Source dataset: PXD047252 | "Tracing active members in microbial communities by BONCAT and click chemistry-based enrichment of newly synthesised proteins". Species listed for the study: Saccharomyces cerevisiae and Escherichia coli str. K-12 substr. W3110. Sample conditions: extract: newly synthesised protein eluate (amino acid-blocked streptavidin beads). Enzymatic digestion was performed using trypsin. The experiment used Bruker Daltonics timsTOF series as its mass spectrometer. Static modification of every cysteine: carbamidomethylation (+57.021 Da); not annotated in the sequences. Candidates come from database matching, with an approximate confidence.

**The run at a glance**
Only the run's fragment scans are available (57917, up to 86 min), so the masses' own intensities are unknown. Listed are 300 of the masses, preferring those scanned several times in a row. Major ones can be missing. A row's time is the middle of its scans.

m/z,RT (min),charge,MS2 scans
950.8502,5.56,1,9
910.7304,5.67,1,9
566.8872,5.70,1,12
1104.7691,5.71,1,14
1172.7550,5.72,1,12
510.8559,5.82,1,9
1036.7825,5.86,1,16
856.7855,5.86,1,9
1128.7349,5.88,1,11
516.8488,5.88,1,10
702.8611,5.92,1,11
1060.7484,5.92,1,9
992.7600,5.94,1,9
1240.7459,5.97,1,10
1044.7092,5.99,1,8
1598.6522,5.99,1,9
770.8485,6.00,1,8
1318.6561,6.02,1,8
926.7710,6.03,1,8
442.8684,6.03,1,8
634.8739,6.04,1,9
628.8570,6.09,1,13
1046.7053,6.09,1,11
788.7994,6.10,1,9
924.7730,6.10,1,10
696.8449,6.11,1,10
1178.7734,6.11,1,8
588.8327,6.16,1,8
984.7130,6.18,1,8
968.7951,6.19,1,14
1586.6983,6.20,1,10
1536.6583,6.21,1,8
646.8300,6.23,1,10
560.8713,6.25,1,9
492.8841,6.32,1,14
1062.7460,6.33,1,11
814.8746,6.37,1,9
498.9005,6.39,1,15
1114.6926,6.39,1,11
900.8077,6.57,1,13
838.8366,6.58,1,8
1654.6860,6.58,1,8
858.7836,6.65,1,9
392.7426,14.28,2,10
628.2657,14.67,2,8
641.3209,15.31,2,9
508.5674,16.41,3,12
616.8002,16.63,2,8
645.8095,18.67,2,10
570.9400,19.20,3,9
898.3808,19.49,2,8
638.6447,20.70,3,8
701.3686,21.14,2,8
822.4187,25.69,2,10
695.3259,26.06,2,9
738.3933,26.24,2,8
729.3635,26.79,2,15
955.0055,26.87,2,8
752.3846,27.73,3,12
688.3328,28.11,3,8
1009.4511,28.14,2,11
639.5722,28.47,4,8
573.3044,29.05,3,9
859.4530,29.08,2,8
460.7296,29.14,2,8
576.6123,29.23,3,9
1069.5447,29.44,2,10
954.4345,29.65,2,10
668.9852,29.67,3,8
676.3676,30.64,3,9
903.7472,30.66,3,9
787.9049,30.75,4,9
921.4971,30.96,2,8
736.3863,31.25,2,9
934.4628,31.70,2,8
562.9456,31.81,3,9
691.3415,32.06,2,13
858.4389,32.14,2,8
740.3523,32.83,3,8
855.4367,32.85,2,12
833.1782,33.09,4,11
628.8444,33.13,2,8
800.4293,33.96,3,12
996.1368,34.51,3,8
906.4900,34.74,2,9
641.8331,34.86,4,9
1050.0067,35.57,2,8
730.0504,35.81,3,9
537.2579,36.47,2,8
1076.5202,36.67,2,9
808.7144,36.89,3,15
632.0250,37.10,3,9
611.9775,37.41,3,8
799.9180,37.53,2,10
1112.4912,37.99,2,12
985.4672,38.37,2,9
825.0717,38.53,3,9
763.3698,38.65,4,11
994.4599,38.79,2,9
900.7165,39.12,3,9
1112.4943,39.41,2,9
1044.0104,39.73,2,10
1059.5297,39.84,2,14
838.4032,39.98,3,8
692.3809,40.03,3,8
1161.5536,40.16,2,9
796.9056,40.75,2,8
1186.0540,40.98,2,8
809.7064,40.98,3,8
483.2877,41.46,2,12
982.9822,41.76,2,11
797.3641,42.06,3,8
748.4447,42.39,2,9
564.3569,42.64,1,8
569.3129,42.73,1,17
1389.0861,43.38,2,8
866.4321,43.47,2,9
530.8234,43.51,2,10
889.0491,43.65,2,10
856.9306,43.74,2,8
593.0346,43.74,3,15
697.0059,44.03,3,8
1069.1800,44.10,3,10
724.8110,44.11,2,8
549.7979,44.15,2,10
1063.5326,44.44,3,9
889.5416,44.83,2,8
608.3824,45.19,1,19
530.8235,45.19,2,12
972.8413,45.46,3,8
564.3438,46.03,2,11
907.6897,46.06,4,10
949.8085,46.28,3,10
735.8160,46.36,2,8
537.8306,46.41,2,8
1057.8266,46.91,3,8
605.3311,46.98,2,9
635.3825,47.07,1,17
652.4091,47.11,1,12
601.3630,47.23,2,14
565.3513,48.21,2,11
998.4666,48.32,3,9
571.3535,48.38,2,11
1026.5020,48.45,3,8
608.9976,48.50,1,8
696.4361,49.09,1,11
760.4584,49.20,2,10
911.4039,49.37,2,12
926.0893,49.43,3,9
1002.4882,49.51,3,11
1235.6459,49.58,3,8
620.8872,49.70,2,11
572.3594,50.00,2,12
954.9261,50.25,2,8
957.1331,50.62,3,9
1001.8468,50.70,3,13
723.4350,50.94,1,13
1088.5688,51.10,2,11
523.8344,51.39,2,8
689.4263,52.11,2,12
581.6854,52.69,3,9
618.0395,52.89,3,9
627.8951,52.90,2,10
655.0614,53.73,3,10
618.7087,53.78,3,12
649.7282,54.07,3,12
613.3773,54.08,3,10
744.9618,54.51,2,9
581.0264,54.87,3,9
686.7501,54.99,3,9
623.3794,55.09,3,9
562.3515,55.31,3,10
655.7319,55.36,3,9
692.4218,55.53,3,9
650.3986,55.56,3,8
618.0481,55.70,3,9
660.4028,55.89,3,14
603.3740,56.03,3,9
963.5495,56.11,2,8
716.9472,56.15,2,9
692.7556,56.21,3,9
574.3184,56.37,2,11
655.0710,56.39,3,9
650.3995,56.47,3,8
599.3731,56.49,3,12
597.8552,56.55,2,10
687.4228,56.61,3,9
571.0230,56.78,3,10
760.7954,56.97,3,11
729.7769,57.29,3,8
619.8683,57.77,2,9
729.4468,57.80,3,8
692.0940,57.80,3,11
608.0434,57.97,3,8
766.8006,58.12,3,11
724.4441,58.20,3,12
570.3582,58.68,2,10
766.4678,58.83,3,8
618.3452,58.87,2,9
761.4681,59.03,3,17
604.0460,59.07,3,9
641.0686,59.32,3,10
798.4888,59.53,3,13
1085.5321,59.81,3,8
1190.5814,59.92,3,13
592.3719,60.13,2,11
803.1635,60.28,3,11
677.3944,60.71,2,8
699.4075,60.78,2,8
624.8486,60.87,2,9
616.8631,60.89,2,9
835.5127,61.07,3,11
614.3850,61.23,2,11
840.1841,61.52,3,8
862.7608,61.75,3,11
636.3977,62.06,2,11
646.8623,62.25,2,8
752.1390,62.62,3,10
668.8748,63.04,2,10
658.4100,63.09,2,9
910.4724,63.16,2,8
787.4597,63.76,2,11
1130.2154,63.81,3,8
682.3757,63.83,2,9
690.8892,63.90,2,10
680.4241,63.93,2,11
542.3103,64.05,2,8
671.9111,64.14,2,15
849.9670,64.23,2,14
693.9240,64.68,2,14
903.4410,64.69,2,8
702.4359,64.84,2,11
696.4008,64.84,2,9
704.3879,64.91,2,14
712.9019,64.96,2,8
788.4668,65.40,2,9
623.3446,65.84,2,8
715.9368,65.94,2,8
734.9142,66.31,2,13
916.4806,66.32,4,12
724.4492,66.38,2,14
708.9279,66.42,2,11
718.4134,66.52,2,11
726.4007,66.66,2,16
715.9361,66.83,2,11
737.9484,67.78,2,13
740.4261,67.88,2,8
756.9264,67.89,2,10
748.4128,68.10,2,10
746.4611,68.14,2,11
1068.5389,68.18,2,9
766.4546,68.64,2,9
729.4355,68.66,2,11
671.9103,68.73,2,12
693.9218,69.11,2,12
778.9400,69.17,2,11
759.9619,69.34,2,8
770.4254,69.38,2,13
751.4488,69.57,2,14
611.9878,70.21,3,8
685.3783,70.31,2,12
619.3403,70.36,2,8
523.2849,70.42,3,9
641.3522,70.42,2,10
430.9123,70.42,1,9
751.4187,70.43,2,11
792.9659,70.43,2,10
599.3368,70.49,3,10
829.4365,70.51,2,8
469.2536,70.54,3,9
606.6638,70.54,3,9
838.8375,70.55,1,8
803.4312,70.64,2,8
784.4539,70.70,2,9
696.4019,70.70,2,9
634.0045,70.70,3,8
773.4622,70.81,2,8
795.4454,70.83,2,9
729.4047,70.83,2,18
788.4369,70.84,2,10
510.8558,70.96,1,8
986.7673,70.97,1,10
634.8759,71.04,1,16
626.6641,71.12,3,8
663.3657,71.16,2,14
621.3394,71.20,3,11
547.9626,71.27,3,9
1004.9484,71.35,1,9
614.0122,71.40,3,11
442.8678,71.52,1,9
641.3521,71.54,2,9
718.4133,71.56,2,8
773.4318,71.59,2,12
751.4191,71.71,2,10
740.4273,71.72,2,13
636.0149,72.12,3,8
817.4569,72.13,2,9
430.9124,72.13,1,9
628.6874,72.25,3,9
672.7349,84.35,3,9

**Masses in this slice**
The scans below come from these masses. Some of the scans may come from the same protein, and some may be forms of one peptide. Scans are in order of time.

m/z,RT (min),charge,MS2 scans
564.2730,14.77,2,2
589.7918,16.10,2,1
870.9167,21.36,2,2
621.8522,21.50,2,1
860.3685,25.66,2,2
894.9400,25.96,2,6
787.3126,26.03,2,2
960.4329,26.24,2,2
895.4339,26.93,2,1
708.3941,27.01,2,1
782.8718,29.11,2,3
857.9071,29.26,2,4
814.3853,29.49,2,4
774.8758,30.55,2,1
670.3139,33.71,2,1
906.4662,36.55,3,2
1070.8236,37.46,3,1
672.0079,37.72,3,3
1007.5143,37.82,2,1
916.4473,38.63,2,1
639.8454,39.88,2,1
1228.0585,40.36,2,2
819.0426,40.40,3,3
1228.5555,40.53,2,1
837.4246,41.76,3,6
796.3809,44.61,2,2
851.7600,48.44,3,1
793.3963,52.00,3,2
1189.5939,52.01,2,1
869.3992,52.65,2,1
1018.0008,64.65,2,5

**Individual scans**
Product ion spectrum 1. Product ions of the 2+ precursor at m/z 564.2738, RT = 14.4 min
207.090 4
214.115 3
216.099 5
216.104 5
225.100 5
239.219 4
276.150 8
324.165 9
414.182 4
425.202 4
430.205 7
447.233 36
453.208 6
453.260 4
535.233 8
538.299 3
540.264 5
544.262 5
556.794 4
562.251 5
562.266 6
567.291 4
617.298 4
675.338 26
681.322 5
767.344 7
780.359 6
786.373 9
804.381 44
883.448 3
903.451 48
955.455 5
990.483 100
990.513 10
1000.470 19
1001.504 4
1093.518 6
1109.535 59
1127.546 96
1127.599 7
Fragment assignments: [(447.233, "y4"), (562.251, "y5"), (675.338, "y6"), (804.381, "y7"), (903.451, "y8"), (990.483, "y9"), (225.100, "b2"), (324.165, "b3"), (453.208, "b4"), (681.322, "b6"), (430.205, "y4-17"), (786.373, "y7-18"), (207.090, "b2-18"), (1127.546, "precursor"), (216.099, "int SQ")]
ID: HSVELDSQGR (prob. 99%)

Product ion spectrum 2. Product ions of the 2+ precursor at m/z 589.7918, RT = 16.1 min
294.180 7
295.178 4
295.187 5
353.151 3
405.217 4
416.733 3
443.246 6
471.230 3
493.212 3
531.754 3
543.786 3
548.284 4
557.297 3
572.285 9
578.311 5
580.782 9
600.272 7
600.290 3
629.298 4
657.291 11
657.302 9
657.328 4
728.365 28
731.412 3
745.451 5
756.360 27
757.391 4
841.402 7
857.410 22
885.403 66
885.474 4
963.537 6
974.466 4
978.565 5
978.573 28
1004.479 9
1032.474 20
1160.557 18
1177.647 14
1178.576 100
Fragment assignments: [(294.180, "y2"), (471.230, "b4"), (600.272, "b5"), (657.291, "b6"), (756.360, "b7"), (885.403, "b8"), (1032.474, "b9"), (629.298, "a6"), (728.365, "a7"), (857.410, "a8"), (1004.479, "a9"), (580.782, "precursor-18(2+)"), (1178.576, "precursor")]
ID: NAREEGVEFK (prob. 99%)

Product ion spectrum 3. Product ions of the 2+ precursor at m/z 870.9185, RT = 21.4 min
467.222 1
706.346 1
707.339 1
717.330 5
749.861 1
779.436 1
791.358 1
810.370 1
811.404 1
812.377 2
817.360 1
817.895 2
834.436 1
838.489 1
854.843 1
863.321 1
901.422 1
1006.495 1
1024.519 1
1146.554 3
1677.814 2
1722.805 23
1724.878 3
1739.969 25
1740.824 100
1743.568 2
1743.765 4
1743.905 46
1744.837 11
Fragment assignments: [(717.330, "y6"), (1146.554, "y10"), (706.346, "y12(2+)"), (749.861, "y13(2+)"), (467.222, "b4"), (810.370, "b7"), (1024.519, "b9"), (1006.495, "b9-18"), (1740.824, "precursor")]
ID: ELSHQTNTLPEVCGR (prob. 90%)

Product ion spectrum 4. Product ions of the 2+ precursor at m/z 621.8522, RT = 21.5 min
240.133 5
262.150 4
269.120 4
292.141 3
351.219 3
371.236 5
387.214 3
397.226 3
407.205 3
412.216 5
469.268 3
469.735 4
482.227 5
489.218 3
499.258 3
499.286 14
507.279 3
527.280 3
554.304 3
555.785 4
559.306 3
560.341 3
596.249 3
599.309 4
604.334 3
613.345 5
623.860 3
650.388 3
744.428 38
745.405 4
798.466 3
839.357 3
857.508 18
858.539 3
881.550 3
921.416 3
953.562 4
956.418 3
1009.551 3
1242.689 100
Fragment assignments: [(560.341, "y5"), (744.428, "y7"), (857.508, "y8"), (499.286, "b5"), (1009.551, "b10"), (613.345, "precursor-17(2+)"), (412.216, "int PSIN")]
ID: GAEKIPSINVSK (prob. 60%); or none of these (prob. 40%)

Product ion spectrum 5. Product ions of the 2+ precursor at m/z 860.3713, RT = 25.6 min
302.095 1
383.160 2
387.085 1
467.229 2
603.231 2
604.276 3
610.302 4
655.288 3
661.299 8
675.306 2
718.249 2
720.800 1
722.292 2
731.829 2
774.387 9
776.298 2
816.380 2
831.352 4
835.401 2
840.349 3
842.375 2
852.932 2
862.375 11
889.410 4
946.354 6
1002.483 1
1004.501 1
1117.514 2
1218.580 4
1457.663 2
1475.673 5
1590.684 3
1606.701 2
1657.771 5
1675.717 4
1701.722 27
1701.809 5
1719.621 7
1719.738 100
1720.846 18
Fragment assignments: [(467.229, "y3"), (604.276, "y4"), (661.299, "y5"), (774.387, "y6"), (889.410, "y7"), (1002.483, "y8"), (1117.514, "y9"), (1218.580, "y10"), (1475.673, "y13"), (1590.684, "y14"), (302.095, "b3"), (603.231, "b6"), (718.249, "b7"), (831.352, "b8"), (946.354, "b9"), (1457.663, "y13-18"), (1719.738, "precursor")]
ID: EDGAETDLDLGHYER (prob. 99%)

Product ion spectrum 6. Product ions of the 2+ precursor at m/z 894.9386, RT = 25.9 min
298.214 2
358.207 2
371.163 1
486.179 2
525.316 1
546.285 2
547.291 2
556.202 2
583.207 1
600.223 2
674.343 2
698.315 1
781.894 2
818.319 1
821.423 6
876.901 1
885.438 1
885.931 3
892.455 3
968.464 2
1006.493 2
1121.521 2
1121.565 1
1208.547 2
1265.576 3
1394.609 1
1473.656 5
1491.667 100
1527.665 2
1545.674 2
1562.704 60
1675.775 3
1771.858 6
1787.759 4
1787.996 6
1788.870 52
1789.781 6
Fragment assignments: [(358.207, "y3"), (546.285, "y5"), (674.343, "y6"), (821.423, "y7"), (892.455, "y8"), (1006.493, "y9"), (1121.521, "y10"), (1208.547, "y11"), (1265.576, "y12"), (1394.609, "y13"), (1491.667, "y14"), (1562.704, "y15"), (1675.775, "y16"), (298.214, "b3"), (968.464, "b10"), (1473.656, "y14-18"), (1545.674, "y15-17"), (885.931, "precursor-18(2+)"), (1788.870, "precursor"), (486.179, "int PEGSD"), (600.223, "int PEGSDN")]
ID: IIAPEGSDNAFQTSNPK (prob. 99%)

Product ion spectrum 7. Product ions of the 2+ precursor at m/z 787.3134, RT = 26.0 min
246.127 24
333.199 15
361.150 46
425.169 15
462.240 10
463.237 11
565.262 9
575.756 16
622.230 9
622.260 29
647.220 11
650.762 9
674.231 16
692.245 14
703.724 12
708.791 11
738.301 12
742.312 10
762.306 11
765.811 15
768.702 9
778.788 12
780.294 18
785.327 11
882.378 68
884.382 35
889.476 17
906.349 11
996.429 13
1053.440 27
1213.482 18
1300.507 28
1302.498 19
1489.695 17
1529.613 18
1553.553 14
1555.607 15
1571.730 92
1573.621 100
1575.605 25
Fragment assignments: [(462.240, "y3"), (622.260, "y4"), (785.327, "y5"), (882.378, "y6"), (996.429, "y7"), (1053.440, "y8"), (1213.482, "y9"), (1300.507, "y10"), (650.762, "y10(2+)"), (361.150, "b3"), (692.245, "b6"), (674.231, "b6-18"), (246.127, "a2"), (778.788, "precursor-17(2+)"), (1573.621, "precursor")]
ID: CLSCGNPYCEWK (prob. 99%)

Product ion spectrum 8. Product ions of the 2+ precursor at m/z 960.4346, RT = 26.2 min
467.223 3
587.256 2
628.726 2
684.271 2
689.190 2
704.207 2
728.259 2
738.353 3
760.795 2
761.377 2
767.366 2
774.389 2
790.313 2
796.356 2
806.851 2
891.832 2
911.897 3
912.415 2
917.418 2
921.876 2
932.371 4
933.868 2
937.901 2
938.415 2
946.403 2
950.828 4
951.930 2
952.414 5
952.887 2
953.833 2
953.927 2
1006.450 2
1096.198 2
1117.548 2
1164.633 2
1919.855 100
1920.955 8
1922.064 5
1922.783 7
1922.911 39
Fragment assignments: [(467.223, "y3"), (774.389, "y6"), (1117.548, "y9"), (738.353, "y13(2+)"), (587.256, "y4-17"), (684.271, "b7-18"), (951.930, "precursor-17(2+)"), (1919.855, "precursor")]
ID: VTEDGAETDLDLGHYER (prob. 50%); or none of these (prob. 50%)

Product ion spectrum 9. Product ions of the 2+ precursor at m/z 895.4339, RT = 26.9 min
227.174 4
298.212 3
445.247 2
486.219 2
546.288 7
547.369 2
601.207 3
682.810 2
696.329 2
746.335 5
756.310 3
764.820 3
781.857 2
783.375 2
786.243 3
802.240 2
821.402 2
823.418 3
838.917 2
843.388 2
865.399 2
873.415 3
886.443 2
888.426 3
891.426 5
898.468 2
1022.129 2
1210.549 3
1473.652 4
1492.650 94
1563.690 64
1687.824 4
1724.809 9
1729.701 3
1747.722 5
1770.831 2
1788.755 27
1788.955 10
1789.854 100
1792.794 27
Fragment assignments: [(445.247, "y4"), (546.288, "y5"), (821.402, "y7"), (746.335, "y14(2+)"), (781.857, "y15(2+)"), (227.174, "b2"), (298.212, "b3"), (783.375, "b8"), (1473.652, "y14-18"), (886.443, "precursor-17(2+)")]
ID: IIAPEGSDNAFQTSNPK via the M+1 peak (prob. 20%); or IIAPEGSDN[Deamidated]AFQTSNPK (prob. 15%); or none of these (prob. 65%)
Deamidation and a 13C precursor both add about 1 Da.

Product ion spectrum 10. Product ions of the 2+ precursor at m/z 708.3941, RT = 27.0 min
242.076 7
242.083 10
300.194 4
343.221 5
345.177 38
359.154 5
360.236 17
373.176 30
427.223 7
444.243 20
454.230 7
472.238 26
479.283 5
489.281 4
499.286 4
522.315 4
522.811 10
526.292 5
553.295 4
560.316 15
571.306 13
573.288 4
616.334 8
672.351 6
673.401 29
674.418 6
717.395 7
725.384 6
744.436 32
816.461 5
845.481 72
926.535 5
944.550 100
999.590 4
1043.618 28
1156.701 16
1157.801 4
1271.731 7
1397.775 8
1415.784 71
Fragment assignments: [(360.236, "y3"), (489.281, "y4"), (560.316, "y5"), (673.401, "y6"), (744.436, "y7"), (845.481, "y8"), (944.550, "y9"), (1043.618, "y10"), (522.315, "y10(2+)"), (1156.701, "y11"), (1271.731, "y12"), (373.176, "b4"), (472.238, "b5"), (571.306, "b6"), (672.351, "b7"), (926.535, "y9-18"), (242.076, "b3-18"), (454.230, "b5-18"), (553.295, "b6-18"), (725.384, "b8-18"), (345.177, "a4"), (444.243, "a5"), (1415.784, "precursor"), (300.194, "int VVT")]
ID: GSDLVVTAIAEGRK (prob. 99%)

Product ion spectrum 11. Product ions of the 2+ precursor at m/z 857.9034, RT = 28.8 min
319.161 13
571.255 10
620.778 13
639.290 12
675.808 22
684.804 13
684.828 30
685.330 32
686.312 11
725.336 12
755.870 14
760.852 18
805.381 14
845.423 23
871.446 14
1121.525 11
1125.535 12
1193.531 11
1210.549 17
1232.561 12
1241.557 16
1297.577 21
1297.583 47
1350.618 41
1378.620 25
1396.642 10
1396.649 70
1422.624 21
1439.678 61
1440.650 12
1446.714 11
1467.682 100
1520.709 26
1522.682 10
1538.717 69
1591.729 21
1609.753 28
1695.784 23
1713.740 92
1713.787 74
Fragment assignments: [(319.161, "y4"), (1125.535, "b11"), (620.778, "b12(2+)"), (1297.583, "b13"), (1396.649, "b14"), (1467.682, "b15"), (1538.717, "b16"), (1609.753, "b17"), (805.381, "b17(2+)"), (686.312, "y8-18"), (1440.650, "y15-17"), (1378.620, "b14-18"), (725.336, "b15-18(2+)"), (1520.709, "b16-18"), (760.852, "b16-18(2+)"), (1591.729, "b17-18"), (1439.678, "a15")]
ID: GVTPVHFDSANDGVAAAS (prob. 90%)

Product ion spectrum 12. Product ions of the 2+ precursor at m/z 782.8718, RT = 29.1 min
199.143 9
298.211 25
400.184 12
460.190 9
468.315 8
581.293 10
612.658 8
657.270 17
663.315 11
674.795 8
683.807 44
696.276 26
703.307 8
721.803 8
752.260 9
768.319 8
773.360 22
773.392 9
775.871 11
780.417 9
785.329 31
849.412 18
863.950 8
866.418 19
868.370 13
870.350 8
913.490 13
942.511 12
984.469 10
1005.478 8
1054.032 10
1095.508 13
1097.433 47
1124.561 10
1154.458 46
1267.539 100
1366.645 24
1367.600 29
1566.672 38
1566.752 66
Fragment assignments: [(696.276, "y5"), (868.370, "y7"), (1097.433, "y10"), (1154.458, "y11"), (1267.539, "y12"), (683.807, "y13(2+)"), (199.143, "b2"), (298.211, "b3"), (468.315, "b5"), (674.795, "y13-18(2+)"), (780.417, "b9-18")]
ID: VVVLGGGDTAM[Oxidation]DCVR (prob. 90%)

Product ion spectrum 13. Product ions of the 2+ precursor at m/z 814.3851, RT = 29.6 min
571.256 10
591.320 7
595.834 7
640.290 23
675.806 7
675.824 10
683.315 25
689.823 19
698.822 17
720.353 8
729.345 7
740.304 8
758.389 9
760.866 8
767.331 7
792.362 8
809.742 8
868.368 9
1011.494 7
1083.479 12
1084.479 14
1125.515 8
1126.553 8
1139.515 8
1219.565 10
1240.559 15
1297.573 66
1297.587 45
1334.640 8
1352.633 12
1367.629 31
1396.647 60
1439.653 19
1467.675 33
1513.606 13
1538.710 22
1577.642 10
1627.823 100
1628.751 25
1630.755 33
Against scan 11, this peptide measures about 87.04 Da lighter. Recurring here: that scan's b11, b13, b14, b15 and b16.
Fragment assignments: [(591.320, "b6"), (1011.494, "b10"), (1125.515, "b11"), (1240.559, "b12"), (1297.587, "b13"), (1396.647, "b14"), (698.822, "b14(2+)"), (1467.675, "b15"), (1538.710, "b16"), (1352.633, "y14-18"), (640.290, "b13-18(2+)"), (689.823, "b14-18(2+)"), (760.866, "b16-18(2+)"), (683.315, "int PVHFDS")]
ID: GVTPVHFDSANDGVAAA (prob. 99%)

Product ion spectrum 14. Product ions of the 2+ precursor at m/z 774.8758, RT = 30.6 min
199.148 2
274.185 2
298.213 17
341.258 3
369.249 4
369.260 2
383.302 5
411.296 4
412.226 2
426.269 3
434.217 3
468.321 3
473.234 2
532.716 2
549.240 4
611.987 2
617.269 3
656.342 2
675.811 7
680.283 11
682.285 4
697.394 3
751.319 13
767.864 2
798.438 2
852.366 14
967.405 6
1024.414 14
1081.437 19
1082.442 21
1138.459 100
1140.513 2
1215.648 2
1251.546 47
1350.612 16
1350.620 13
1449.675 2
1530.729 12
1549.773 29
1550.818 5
Compared with scan 12, this peptide measures about 15.99 Da lighter. Recurring here: scan 12's b2, b3 and b5. Moved by the same mass: scan 12's y5 to 680.283, y7 to 852.366, y10 to 1081.437, y11 to 1138.459, y12 to 1251.546.
Fragment assignments: [(274.185, "y2"), (434.217, "y3"), (549.240, "y4"), (680.283, "y5"), (751.319, "y6"), (852.366, "y7"), (967.405, "y8"), (1024.414, "y9"), (1081.437, "y10"), (1138.459, "y11"), (1251.546, "y12"), (1350.612, "y13"), (675.811, "y13(2+)"), (1449.675, "y14"), (199.148, "b2"), (298.213, "b3"), (411.296, "b4"), (468.321, "b5"), (697.394, "b8"), (798.438, "b9"), (532.716, "y10-17(2+)"), (617.269, "y12-18(2+)"), (383.302, "a4"), (369.249, "int VVLG"), (1082.442, "y10+i")]
ID: VVVLGGGDTAMDCVR (prob. 99%)

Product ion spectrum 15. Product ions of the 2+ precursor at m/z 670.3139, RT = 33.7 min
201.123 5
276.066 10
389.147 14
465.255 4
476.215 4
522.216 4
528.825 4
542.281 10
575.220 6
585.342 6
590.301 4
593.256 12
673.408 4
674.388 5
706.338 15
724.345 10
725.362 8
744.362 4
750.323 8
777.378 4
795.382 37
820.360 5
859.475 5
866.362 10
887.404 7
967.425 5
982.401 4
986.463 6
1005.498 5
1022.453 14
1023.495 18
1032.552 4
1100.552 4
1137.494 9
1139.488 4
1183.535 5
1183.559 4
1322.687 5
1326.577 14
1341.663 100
Fragment assignments: [(724.345, "y6"), (795.382, "y7"), (1023.495, "y9"), (1183.535, "y10"), (1022.453, "b9"), (1137.494, "b10"), (706.338, "y6-18"), (777.378, "y7-18"), (389.147, "int CDL"), (522.216, "int DKYD")]
ID: GVCDLADKYDAL (prob. 99%)

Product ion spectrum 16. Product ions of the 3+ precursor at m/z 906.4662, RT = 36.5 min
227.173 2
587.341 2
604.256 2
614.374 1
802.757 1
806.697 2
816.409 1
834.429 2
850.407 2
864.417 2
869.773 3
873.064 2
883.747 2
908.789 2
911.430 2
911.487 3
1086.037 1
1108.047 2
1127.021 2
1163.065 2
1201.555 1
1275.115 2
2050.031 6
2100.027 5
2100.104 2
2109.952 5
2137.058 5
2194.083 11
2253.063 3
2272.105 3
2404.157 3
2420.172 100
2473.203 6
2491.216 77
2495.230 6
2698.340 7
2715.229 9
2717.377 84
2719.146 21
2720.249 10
Against scan 6, this peptide measures about 928.51 Da heavier. Moved by the same mass: that scan's y10 to 2050.031 (y19 here), y11 to 2137.058 (y20 here), y12 to 2194.083 (y21 here), y14 to 2420.172 (y23 here), y15 to 2491.216 (y24 here).
Fragment assignments: [(2050.031, "y19"), (2137.058, "y20"), (2194.083, "y21"), (2420.172, "y23"), (2491.216, "y24"), (227.173, "b2"), (2473.203, "y24-18"), (2717.377, "precursor")]
ID: IIAPEGSDNAFQTSNPKIFAGGDIVR (prob. 60%); or none of these (prob. 40%)

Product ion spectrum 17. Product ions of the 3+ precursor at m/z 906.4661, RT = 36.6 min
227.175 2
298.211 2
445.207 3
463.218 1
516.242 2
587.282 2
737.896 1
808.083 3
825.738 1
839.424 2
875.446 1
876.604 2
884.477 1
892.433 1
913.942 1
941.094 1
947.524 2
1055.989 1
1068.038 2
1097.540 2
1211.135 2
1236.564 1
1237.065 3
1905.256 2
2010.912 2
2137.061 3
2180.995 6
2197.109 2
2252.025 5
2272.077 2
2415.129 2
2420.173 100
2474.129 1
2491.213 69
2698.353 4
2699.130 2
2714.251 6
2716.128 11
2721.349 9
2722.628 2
Compared with scan 6, this peptide measures about 928.51 Da heavier. The peaks in common include that scan's b3. Moved by the same mass: that scan's y11 to 2137.061 (y20 here), y14 to 2420.173 (y23 here), y15 to 2491.213 (y24 here).
Fragment assignments: [(947.524, "y9"), (737.896, "y14(2+)"), (2137.061, "y20"), (1097.540, "y21(2+)"), (2420.173, "y23"), (2491.213, "y24"), (227.175, "b2"), (298.211, "b3")]
ID: IIAPEGSDNAFQTSNPKIFAGGDIVR (prob. 60%); or none of these (prob. 40%)

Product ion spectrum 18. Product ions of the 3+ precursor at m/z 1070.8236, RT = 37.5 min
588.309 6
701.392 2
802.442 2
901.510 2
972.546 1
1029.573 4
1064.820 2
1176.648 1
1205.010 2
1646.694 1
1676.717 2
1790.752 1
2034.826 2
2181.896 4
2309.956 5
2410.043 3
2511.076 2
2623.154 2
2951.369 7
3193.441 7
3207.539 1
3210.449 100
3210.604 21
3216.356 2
Fragment assignments: [(588.309, "y5"), (701.392, "y6"), (802.442, "y7"), (901.510, "y8"), (972.546, "y9"), (1029.573, "y10"), (2951.369, "y26"), (1676.717, "b14"), (1790.752, "b15"), (2034.826, "b17"), (2181.896, "b18"), (2309.956, "b20"), (1205.010, "b21(2+)"), (2623.154, "b23"), (1064.820, "precursor-18(3+)"), (3210.449, "precursor")]
ID: VCPQDRLCEGSCTLNDEFGAVTIGNIER (prob. 90%)

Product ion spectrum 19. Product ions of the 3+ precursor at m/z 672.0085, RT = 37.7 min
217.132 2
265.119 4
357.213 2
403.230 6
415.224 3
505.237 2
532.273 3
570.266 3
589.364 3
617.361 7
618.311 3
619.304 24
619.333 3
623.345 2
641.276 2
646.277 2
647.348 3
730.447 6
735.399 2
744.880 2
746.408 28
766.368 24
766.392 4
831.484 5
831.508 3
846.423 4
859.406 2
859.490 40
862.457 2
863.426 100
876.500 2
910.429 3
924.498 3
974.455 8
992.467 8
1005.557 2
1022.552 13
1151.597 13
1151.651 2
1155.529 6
Fragment assignments: [(403.230, "y4"), (532.273, "y5"), (619.304, "y6"), (766.368, "y7"), (863.426, "y8"), (992.467, "y9"), (1155.529, "y10"), (617.361, "b5"), (746.408, "b6"), (859.490, "b7"), (1022.552, "b8"), (1151.597, "b9"), (974.455, "y9-18")]
ID: KIEFVEIYEPFSEGQAK (prob. 99%)

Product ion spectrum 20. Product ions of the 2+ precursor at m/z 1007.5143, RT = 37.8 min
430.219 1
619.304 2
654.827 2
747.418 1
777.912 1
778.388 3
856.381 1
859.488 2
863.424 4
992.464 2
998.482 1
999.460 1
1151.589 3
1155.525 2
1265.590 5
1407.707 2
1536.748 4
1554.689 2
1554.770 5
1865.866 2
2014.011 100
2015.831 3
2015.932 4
The same neutral mass as scan 19, in a different charge state and at about the same time. The peaks in common include scan 19's b7, b9, y6, y8, y9 and y10.
Fragment assignments: [(619.304, "y6"), (863.424, "y8"), (992.464, "y9"), (1155.525, "y10"), (859.488, "b7"), (1151.589, "b9"), (2014.011, "precursor")]
ID: KIEFVEIYEPFSEGQAK (prob. 90%)

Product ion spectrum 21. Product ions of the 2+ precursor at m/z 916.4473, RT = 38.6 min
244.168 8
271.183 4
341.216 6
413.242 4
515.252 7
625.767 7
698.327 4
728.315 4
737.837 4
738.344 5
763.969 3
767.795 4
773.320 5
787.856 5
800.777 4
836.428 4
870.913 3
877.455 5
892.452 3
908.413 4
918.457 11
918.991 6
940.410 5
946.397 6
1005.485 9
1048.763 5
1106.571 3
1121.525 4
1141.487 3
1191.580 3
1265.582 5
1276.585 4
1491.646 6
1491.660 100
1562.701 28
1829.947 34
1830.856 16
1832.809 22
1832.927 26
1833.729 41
Fragment assignments: [(244.168, "y2"), (892.452, "y8"), (1121.525, "y10"), (1265.582, "y12"), (1491.660, "y14"), (1562.701, "y15"), (341.216, "b3"), (737.837, "y14-17(2+)"), (738.344, "y14-17(2+)+i")]
ID: [Carbamyl]-IIAPEGSDNAFQTSNPK (prob. 40%); or none of these (prob. 60%)

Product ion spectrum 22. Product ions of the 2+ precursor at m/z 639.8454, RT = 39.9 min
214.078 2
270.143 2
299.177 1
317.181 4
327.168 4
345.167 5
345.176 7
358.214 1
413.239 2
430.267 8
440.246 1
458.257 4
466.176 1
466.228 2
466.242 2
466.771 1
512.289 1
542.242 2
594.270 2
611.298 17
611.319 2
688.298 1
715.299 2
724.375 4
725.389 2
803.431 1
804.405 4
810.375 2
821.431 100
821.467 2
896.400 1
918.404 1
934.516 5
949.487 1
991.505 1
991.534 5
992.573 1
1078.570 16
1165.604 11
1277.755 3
Fragment assignments: [(611.298, "y5"), (724.375, "y6"), (821.431, "y7"), (934.516, "y8"), (991.534, "y9"), (1078.570, "y10"), (1165.604, "y11"), (345.176, "b4"), (458.257, "b5"), (594.270, "y5-17"), (803.431, "y7-18"), (804.405, "y7-17"), (270.143, "b3-18"), (327.168, "b4-18"), (440.246, "b5-18"), (317.181, "a4"), (430.267, "a5"), (358.214, "int PIF")]
ID: ISSGLPIFAMSR (prob. 99%)

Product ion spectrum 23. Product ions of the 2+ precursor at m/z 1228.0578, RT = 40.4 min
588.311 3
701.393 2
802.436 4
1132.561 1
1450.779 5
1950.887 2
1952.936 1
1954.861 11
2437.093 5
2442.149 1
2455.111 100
Relative to scan 18, this peptide measures about 755.35 Da lighter. The peaks in common include scan 18's y5, y6 and y7.
Fragment assignments: [(588.311, "y5"), (701.393, "y6"), (802.436, "y7"), (2455.111, "precursor")]
ID: LCEGSCTLNDEFGAVTIGNIER (prob. 60%); or none of these (prob. 40%)

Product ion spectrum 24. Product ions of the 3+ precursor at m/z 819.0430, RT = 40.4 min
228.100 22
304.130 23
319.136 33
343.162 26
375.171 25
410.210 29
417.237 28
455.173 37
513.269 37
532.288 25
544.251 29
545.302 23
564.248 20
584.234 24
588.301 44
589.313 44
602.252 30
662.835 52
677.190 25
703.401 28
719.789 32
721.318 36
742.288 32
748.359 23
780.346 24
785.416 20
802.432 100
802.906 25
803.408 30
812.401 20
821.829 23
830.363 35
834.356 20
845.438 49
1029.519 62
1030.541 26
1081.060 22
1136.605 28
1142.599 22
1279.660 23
Fragment assignments: [(588.301, "y5"), (802.432, "y7"), (513.269, "y4-18"), (785.416, "y7-17"), (375.171, "a3")]
ID: LCEGSCTLNDEFGAVTIGNIER (prob. 60%); or none of these (prob. 40%)

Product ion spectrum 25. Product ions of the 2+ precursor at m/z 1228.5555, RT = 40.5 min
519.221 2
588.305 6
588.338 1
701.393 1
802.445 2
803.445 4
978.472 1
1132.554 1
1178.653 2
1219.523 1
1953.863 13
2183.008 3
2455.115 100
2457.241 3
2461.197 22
Fragment assignments: [(588.305, "y5"), (701.393, "y6"), (802.445, "y7"), (2183.008, "y20")]
ID: LCEGSCTLN[Deamidated]DEFGAVTIGNIER (prob. 45%); or none of these (prob. 55%)

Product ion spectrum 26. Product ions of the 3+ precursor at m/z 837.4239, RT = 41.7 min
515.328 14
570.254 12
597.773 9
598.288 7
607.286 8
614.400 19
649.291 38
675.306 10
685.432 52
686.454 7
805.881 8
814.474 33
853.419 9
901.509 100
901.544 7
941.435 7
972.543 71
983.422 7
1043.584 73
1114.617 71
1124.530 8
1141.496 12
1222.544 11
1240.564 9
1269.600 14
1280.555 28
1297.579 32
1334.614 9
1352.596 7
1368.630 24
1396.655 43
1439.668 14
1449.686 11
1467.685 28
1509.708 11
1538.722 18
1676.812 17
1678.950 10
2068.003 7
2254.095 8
Against scan 11, this peptide measures about 795.46 Da heavier. Shared peaks include scan 11's b13, b14, b15 and b16. Moved by the same mass: scan 11's y4 to 1114.617 (y11 here).
Fragment assignments: [(515.328, "y4"), (614.400, "y5"), (685.432, "y6"), (814.474, "y7"), (901.509, "y8"), (972.543, "y9"), (1043.584, "y10"), (1114.617, "y11"), (853.419, "b8"), (1240.564, "b12"), (1297.579, "b13"), (649.291, "b13(2+)"), (1396.655, "b14"), (1467.685, "b15"), (1538.722, "b16"), (1222.544, "b12-18"), (1280.555, "b13-17"), (1449.686, "b15-18")]
ID: GVTPVHFDSANDGVAAASEAVNLLR (prob. 90%)

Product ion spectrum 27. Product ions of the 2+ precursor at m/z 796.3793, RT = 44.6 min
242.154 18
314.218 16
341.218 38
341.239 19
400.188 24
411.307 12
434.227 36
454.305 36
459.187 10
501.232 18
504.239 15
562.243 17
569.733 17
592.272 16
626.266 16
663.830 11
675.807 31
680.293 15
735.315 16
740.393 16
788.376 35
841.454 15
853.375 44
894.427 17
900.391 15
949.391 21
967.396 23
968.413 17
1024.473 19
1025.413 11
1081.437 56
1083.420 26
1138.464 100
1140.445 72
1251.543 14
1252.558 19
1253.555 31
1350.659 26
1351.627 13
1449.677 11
Compared with scan 14, this peptide measures about 43.01 Da heavier. Shared peaks include scan 14's y5, y8, y10, y11, y12, y13(2+) and y14. Shifted by that mass: that scan's b2 to 242.154, b3 to 341.218, b4 to 454.305, b8 to 740.393, b9 to 841.454.
Fragment assignments: [(680.293, "y5"), (967.396, "y8"), (1081.437, "y10"), (1138.464, "y11"), (569.733, "y11(2+)"), (1251.543, "y12"), (626.266, "y12(2+)"), (675.807, "y13(2+)"), (1449.677, "y14"), (242.154, "b2"), (341.218, "b3"), (454.305, "b4"), (740.393, "b8"), (841.454, "b9"), (949.391, "y8-18")]
ID: [Carbamyl]-VVVLGGGDTAMDCVR (prob. 90%)

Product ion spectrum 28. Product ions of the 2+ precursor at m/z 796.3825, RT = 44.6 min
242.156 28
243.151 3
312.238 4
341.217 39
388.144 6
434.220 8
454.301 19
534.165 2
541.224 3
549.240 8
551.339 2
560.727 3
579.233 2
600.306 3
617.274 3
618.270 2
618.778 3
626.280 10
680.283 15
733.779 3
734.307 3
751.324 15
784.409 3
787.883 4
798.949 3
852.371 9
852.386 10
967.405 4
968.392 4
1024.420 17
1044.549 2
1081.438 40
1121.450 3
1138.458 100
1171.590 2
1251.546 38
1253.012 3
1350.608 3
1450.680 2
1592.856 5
Same precursor as scan 27 and at about the same time. The peaks in common include scan 27's b3, b4, y5, y8, y10, y11, y12 and y12(2+).
Fragment assignments: [(434.220, "y3"), (549.240, "y4"), (680.283, "y5"), (751.324, "y6"), (852.371, "y7"), (967.405, "y8"), (1024.420, "y9"), (1081.438, "y10"), (541.224, "y10(2+)"), (1138.458, "y11"), (1251.546, "y12"), (626.280, "y12(2+)"), (1350.608, "y13"), (341.217, "b3"), (454.301, "b4"), (734.307, "y6-17"), (1121.450, "y11-17"), (560.727, "y11-18(2+)"), (617.274, "y12-18(2+)"), (787.883, "precursor-17(2+)")]
ID: [Carbamyl]-VVVLGGGDTAMDCVR (prob. 90%)

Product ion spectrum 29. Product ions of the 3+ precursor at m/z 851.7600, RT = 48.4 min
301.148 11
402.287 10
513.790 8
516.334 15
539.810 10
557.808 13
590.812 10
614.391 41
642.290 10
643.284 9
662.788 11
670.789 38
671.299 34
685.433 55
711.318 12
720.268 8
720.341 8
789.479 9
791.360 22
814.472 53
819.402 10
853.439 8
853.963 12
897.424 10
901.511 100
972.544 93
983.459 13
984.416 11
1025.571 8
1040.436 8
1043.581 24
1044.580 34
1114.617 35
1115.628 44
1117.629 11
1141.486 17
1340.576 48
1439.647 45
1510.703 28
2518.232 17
Fragment assignments: nothing assigned
ID: unknown

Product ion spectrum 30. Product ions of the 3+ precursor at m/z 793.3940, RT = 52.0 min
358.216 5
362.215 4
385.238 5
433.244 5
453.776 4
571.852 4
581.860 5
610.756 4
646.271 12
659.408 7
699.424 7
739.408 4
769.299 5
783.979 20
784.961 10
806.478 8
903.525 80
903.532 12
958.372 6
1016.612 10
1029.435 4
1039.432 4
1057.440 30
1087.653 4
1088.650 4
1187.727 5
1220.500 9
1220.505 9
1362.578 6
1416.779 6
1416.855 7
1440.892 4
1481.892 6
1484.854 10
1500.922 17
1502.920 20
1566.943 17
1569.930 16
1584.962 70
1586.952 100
Fragment assignments: [(433.244, "y4"), (659.408, "y6"), (806.478, "y7"), (903.532, "y8"), (1016.612, "y9"), (1087.653, "y10"), (958.372, "b10"), (1057.440, "b11"), (1220.505, "b12"), (1362.578, "b14"), (769.299, "b8-17"), (1039.432, "b11-18"), (1088.650, "y10+i")]
ID: GGLENEDADGVYAALPFLIANTK (prob. 90%)

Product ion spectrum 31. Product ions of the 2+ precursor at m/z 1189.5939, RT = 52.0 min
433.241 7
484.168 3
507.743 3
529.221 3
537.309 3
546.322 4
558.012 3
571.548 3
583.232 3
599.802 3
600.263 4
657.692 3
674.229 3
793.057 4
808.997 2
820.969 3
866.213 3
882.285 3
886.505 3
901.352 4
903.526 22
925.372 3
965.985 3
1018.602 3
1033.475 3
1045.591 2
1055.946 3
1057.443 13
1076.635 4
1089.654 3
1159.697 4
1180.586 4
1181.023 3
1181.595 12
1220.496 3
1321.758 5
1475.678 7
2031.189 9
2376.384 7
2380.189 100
Same neutral mass as scan 30, at another charge and at about the same time. The peaks in common include that scan's b11, b12, y4 and y8.
Fragment assignments: [(433.241, "y4"), (546.322, "y5"), (903.526, "y8"), (1321.758, "y12"), (600.263, "b6"), (901.352, "b9"), (1057.443, "b11"), (1220.496, "b12"), (1475.678, "b15"), (886.505, "y8-17"), (583.232, "b6-17"), (1180.586, "precursor-18(2+)")]
ID: GGLENEDADGVYAALPFLIANTK (prob. 90%)

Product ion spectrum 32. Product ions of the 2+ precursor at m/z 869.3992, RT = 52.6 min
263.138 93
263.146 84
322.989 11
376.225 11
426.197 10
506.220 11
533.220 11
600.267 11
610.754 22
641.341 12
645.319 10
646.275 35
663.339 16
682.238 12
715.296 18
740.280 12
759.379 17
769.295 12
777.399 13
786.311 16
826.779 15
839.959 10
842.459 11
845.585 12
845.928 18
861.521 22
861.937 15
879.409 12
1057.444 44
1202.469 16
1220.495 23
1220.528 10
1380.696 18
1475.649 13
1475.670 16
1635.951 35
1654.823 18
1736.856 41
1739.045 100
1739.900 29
Compared with scan 31, the neutral mass is about 640.39 Da lighter. Recurring here: that scan's b6, b11, b12 and b15. Moved by the same mass: scan 31's y8 to 263.138 (y2 here).
Fragment assignments: [(263.138, "y2"), (376.225, "y3"), (600.267, "b6"), (715.296, "b7"), (786.311, "b8"), (1057.444, "b11"), (1220.495, "b12"), (1475.670, "b15"), (769.295, "b8-17")]
ID: GGLENEDADGVYAALPF (prob. 90%)

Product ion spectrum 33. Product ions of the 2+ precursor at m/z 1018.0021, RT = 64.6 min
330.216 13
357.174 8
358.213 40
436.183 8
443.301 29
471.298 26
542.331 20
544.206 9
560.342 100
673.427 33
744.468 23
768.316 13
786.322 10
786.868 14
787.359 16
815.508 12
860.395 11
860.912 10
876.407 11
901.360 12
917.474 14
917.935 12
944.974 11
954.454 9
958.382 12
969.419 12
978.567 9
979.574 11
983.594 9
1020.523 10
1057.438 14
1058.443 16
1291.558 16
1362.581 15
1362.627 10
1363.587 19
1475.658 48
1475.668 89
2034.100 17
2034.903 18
Relative to scan 32, this peptide measures about 297.21 Da heavier. Recurring here: scan 32's b8, b11 and b15. Moved by the same mass: scan 32's y2 to 560.342 (y5 here), y3 to 673.427 (y6 here).
Fragment assignments: [(560.342, "y5"), (673.427, "y6"), (744.468, "y7"), (815.508, "y8"), (978.567, "y9"), (357.174, "b4"), (786.322, "b8"), (901.360, "b9"), (958.382, "b10"), (1057.438, "b11"), (1291.558, "b13"), (1362.581, "b14"), (1475.668, "b15"), (768.316, "b8-18"), (358.213, "int LPF"), (471.298, "int LPFL"), (979.574, "y9+i"), (1058.443, "b11+i"), (1363.587, "b14+i")]
ID: GGLENEDADGVYAALPFLIA (prob. 90%)

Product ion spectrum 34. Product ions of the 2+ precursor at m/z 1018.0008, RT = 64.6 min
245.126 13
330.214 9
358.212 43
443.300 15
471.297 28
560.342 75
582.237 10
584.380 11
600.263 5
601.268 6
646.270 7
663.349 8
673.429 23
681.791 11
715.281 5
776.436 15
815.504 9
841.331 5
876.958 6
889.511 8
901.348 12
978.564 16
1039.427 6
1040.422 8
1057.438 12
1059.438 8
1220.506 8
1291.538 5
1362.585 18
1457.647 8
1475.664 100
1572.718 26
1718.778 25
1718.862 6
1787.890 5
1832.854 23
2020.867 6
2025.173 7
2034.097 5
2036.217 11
The same precursor as scan 33 and at about the same time. Shared peaks include scan 33's b11, b13, b14, b15, y5, y6, y8 and y9.
Fragment assignments: [(560.342, "y5"), (673.429, "y6"), (815.504, "y8"), (978.564, "y9"), (600.263, "b6"), (715.281, "b7"), (901.348, "b9"), (1057.438, "b11"), (1220.506, "b12"), (1291.538, "b13"), (1362.585, "b14"), (1475.664, "b15"), (1572.718, "b16"), (1832.854, "b18"), (1039.427, "b11-18"), (1040.422, "b11-17"), (1457.647, "b15-18"), (245.126, "int PF"), (358.212, "int LPF"), (471.297, "int LPFL")]
ID: GGLENEDADGVYAALPFLIA (prob. 99%)

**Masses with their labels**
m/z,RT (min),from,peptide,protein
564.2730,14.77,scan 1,HSVELDSQGR,gltD
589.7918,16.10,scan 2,NAREEGVEFK,gltD
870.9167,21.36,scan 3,ELSHQTNTLPEVCGR,gltD
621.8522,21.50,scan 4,GAEKIPSINVSK (uncertain),"pykA, if the peptide is right"
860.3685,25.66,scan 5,EDGAETDLDLGHYER,pyrG
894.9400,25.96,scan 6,IIAPEGSDNAFQTSNPK,gltD
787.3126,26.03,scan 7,CLSCGNPYCEWK,gltD
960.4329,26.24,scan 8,VTEDGAETDLDLGHYER (only a guess),"pyrG, if the peptide is right"
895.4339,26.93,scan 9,IIAPEGSDNAFQTSNPK via the M+1 peak (only a guess),"gltD, if the peptide is right"
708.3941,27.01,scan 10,GSDLVVTAIAEGRK,gltD
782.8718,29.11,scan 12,VVVLGGGDTAM[Oxidation]DCVR,gltD (or a close relative)
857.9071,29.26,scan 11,GVTPVHFDSANDGVAAAS,pykA
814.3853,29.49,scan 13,GVTPVHFDSANDGVAAA,pykA
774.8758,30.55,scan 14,VVVLGGGDTAMDCVR,gltD (or a close relative)
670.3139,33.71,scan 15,GVCDLADKYDAL,kbl
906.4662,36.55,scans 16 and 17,IIAPEGSDNAFQTSNPKIFAGGDIVR (uncertain),"gltD, if the peptide is right"
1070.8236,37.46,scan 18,VCPQDRLCEGSCTLNDEFGAVTIGNIER,gltD
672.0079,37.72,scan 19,KIEFVEIYEPFSEGQAK,gltD
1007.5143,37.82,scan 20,KIEFVEIYEPFSEGQAK,gltD
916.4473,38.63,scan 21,[Carbamyl]-IIAPEGSDNAFQTSNPK (only a guess),"gltD, if the peptide is right"
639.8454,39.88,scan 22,ISSGLPIFAMSR,pykA
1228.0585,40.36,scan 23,LCEGSCTLNDEFGAVTIGNIER (uncertain),"gltD, if the peptide is right"
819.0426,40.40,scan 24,LCEGSCTLNDEFGAVTIGNIER (uncertain),"gltD, if the peptide is right"
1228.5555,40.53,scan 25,LCEGSCTLN[Deamidated]DEFGAVTIGNIER (only a guess),"gltD, if the peptide is right"
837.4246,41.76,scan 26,GVTPVHFDSANDGVAAASEAVNLLR,pykA
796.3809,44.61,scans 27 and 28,[Carbamyl]-VVVLGGGDTAMDCVR,gltD (or a close relative)
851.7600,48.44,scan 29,unlabelled,-
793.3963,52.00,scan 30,GGLENEDADGVYAALPFLIANTK,gltD
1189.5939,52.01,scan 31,GGLENEDADGVYAALPFLIANTK,gltD
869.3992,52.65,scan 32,GGLENEDADGVYAALPF,gltD
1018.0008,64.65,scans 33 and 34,GGLENEDADGVYAALPFLIA,gltD

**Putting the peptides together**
- Scans 1, 2, 3, 6, 7, 10, 12, 14, 18, 19, 20, 27, 28, 30, 31, 32, 33 and 34: 12 peptides of Glutamate synthase [NADPH] small chain (gltD, P09832). These scans cover residues 25-41, 47-58, 82-124, 247-269, 290-304, 334-343, 412-438 and 448-461 of its 472 residues. 1 of the peptides could also come from a close relative. Scans 9, 16, 17, 21, 23, 24 and 25 may belong here too.
- Scans 11, 13, 22 and 26: 4 peptides of Pyruvate kinase II (pykA, P21599). These scans cover residues 398-409 and 422-446 of its 480 residues. Scan 4 may belong here too.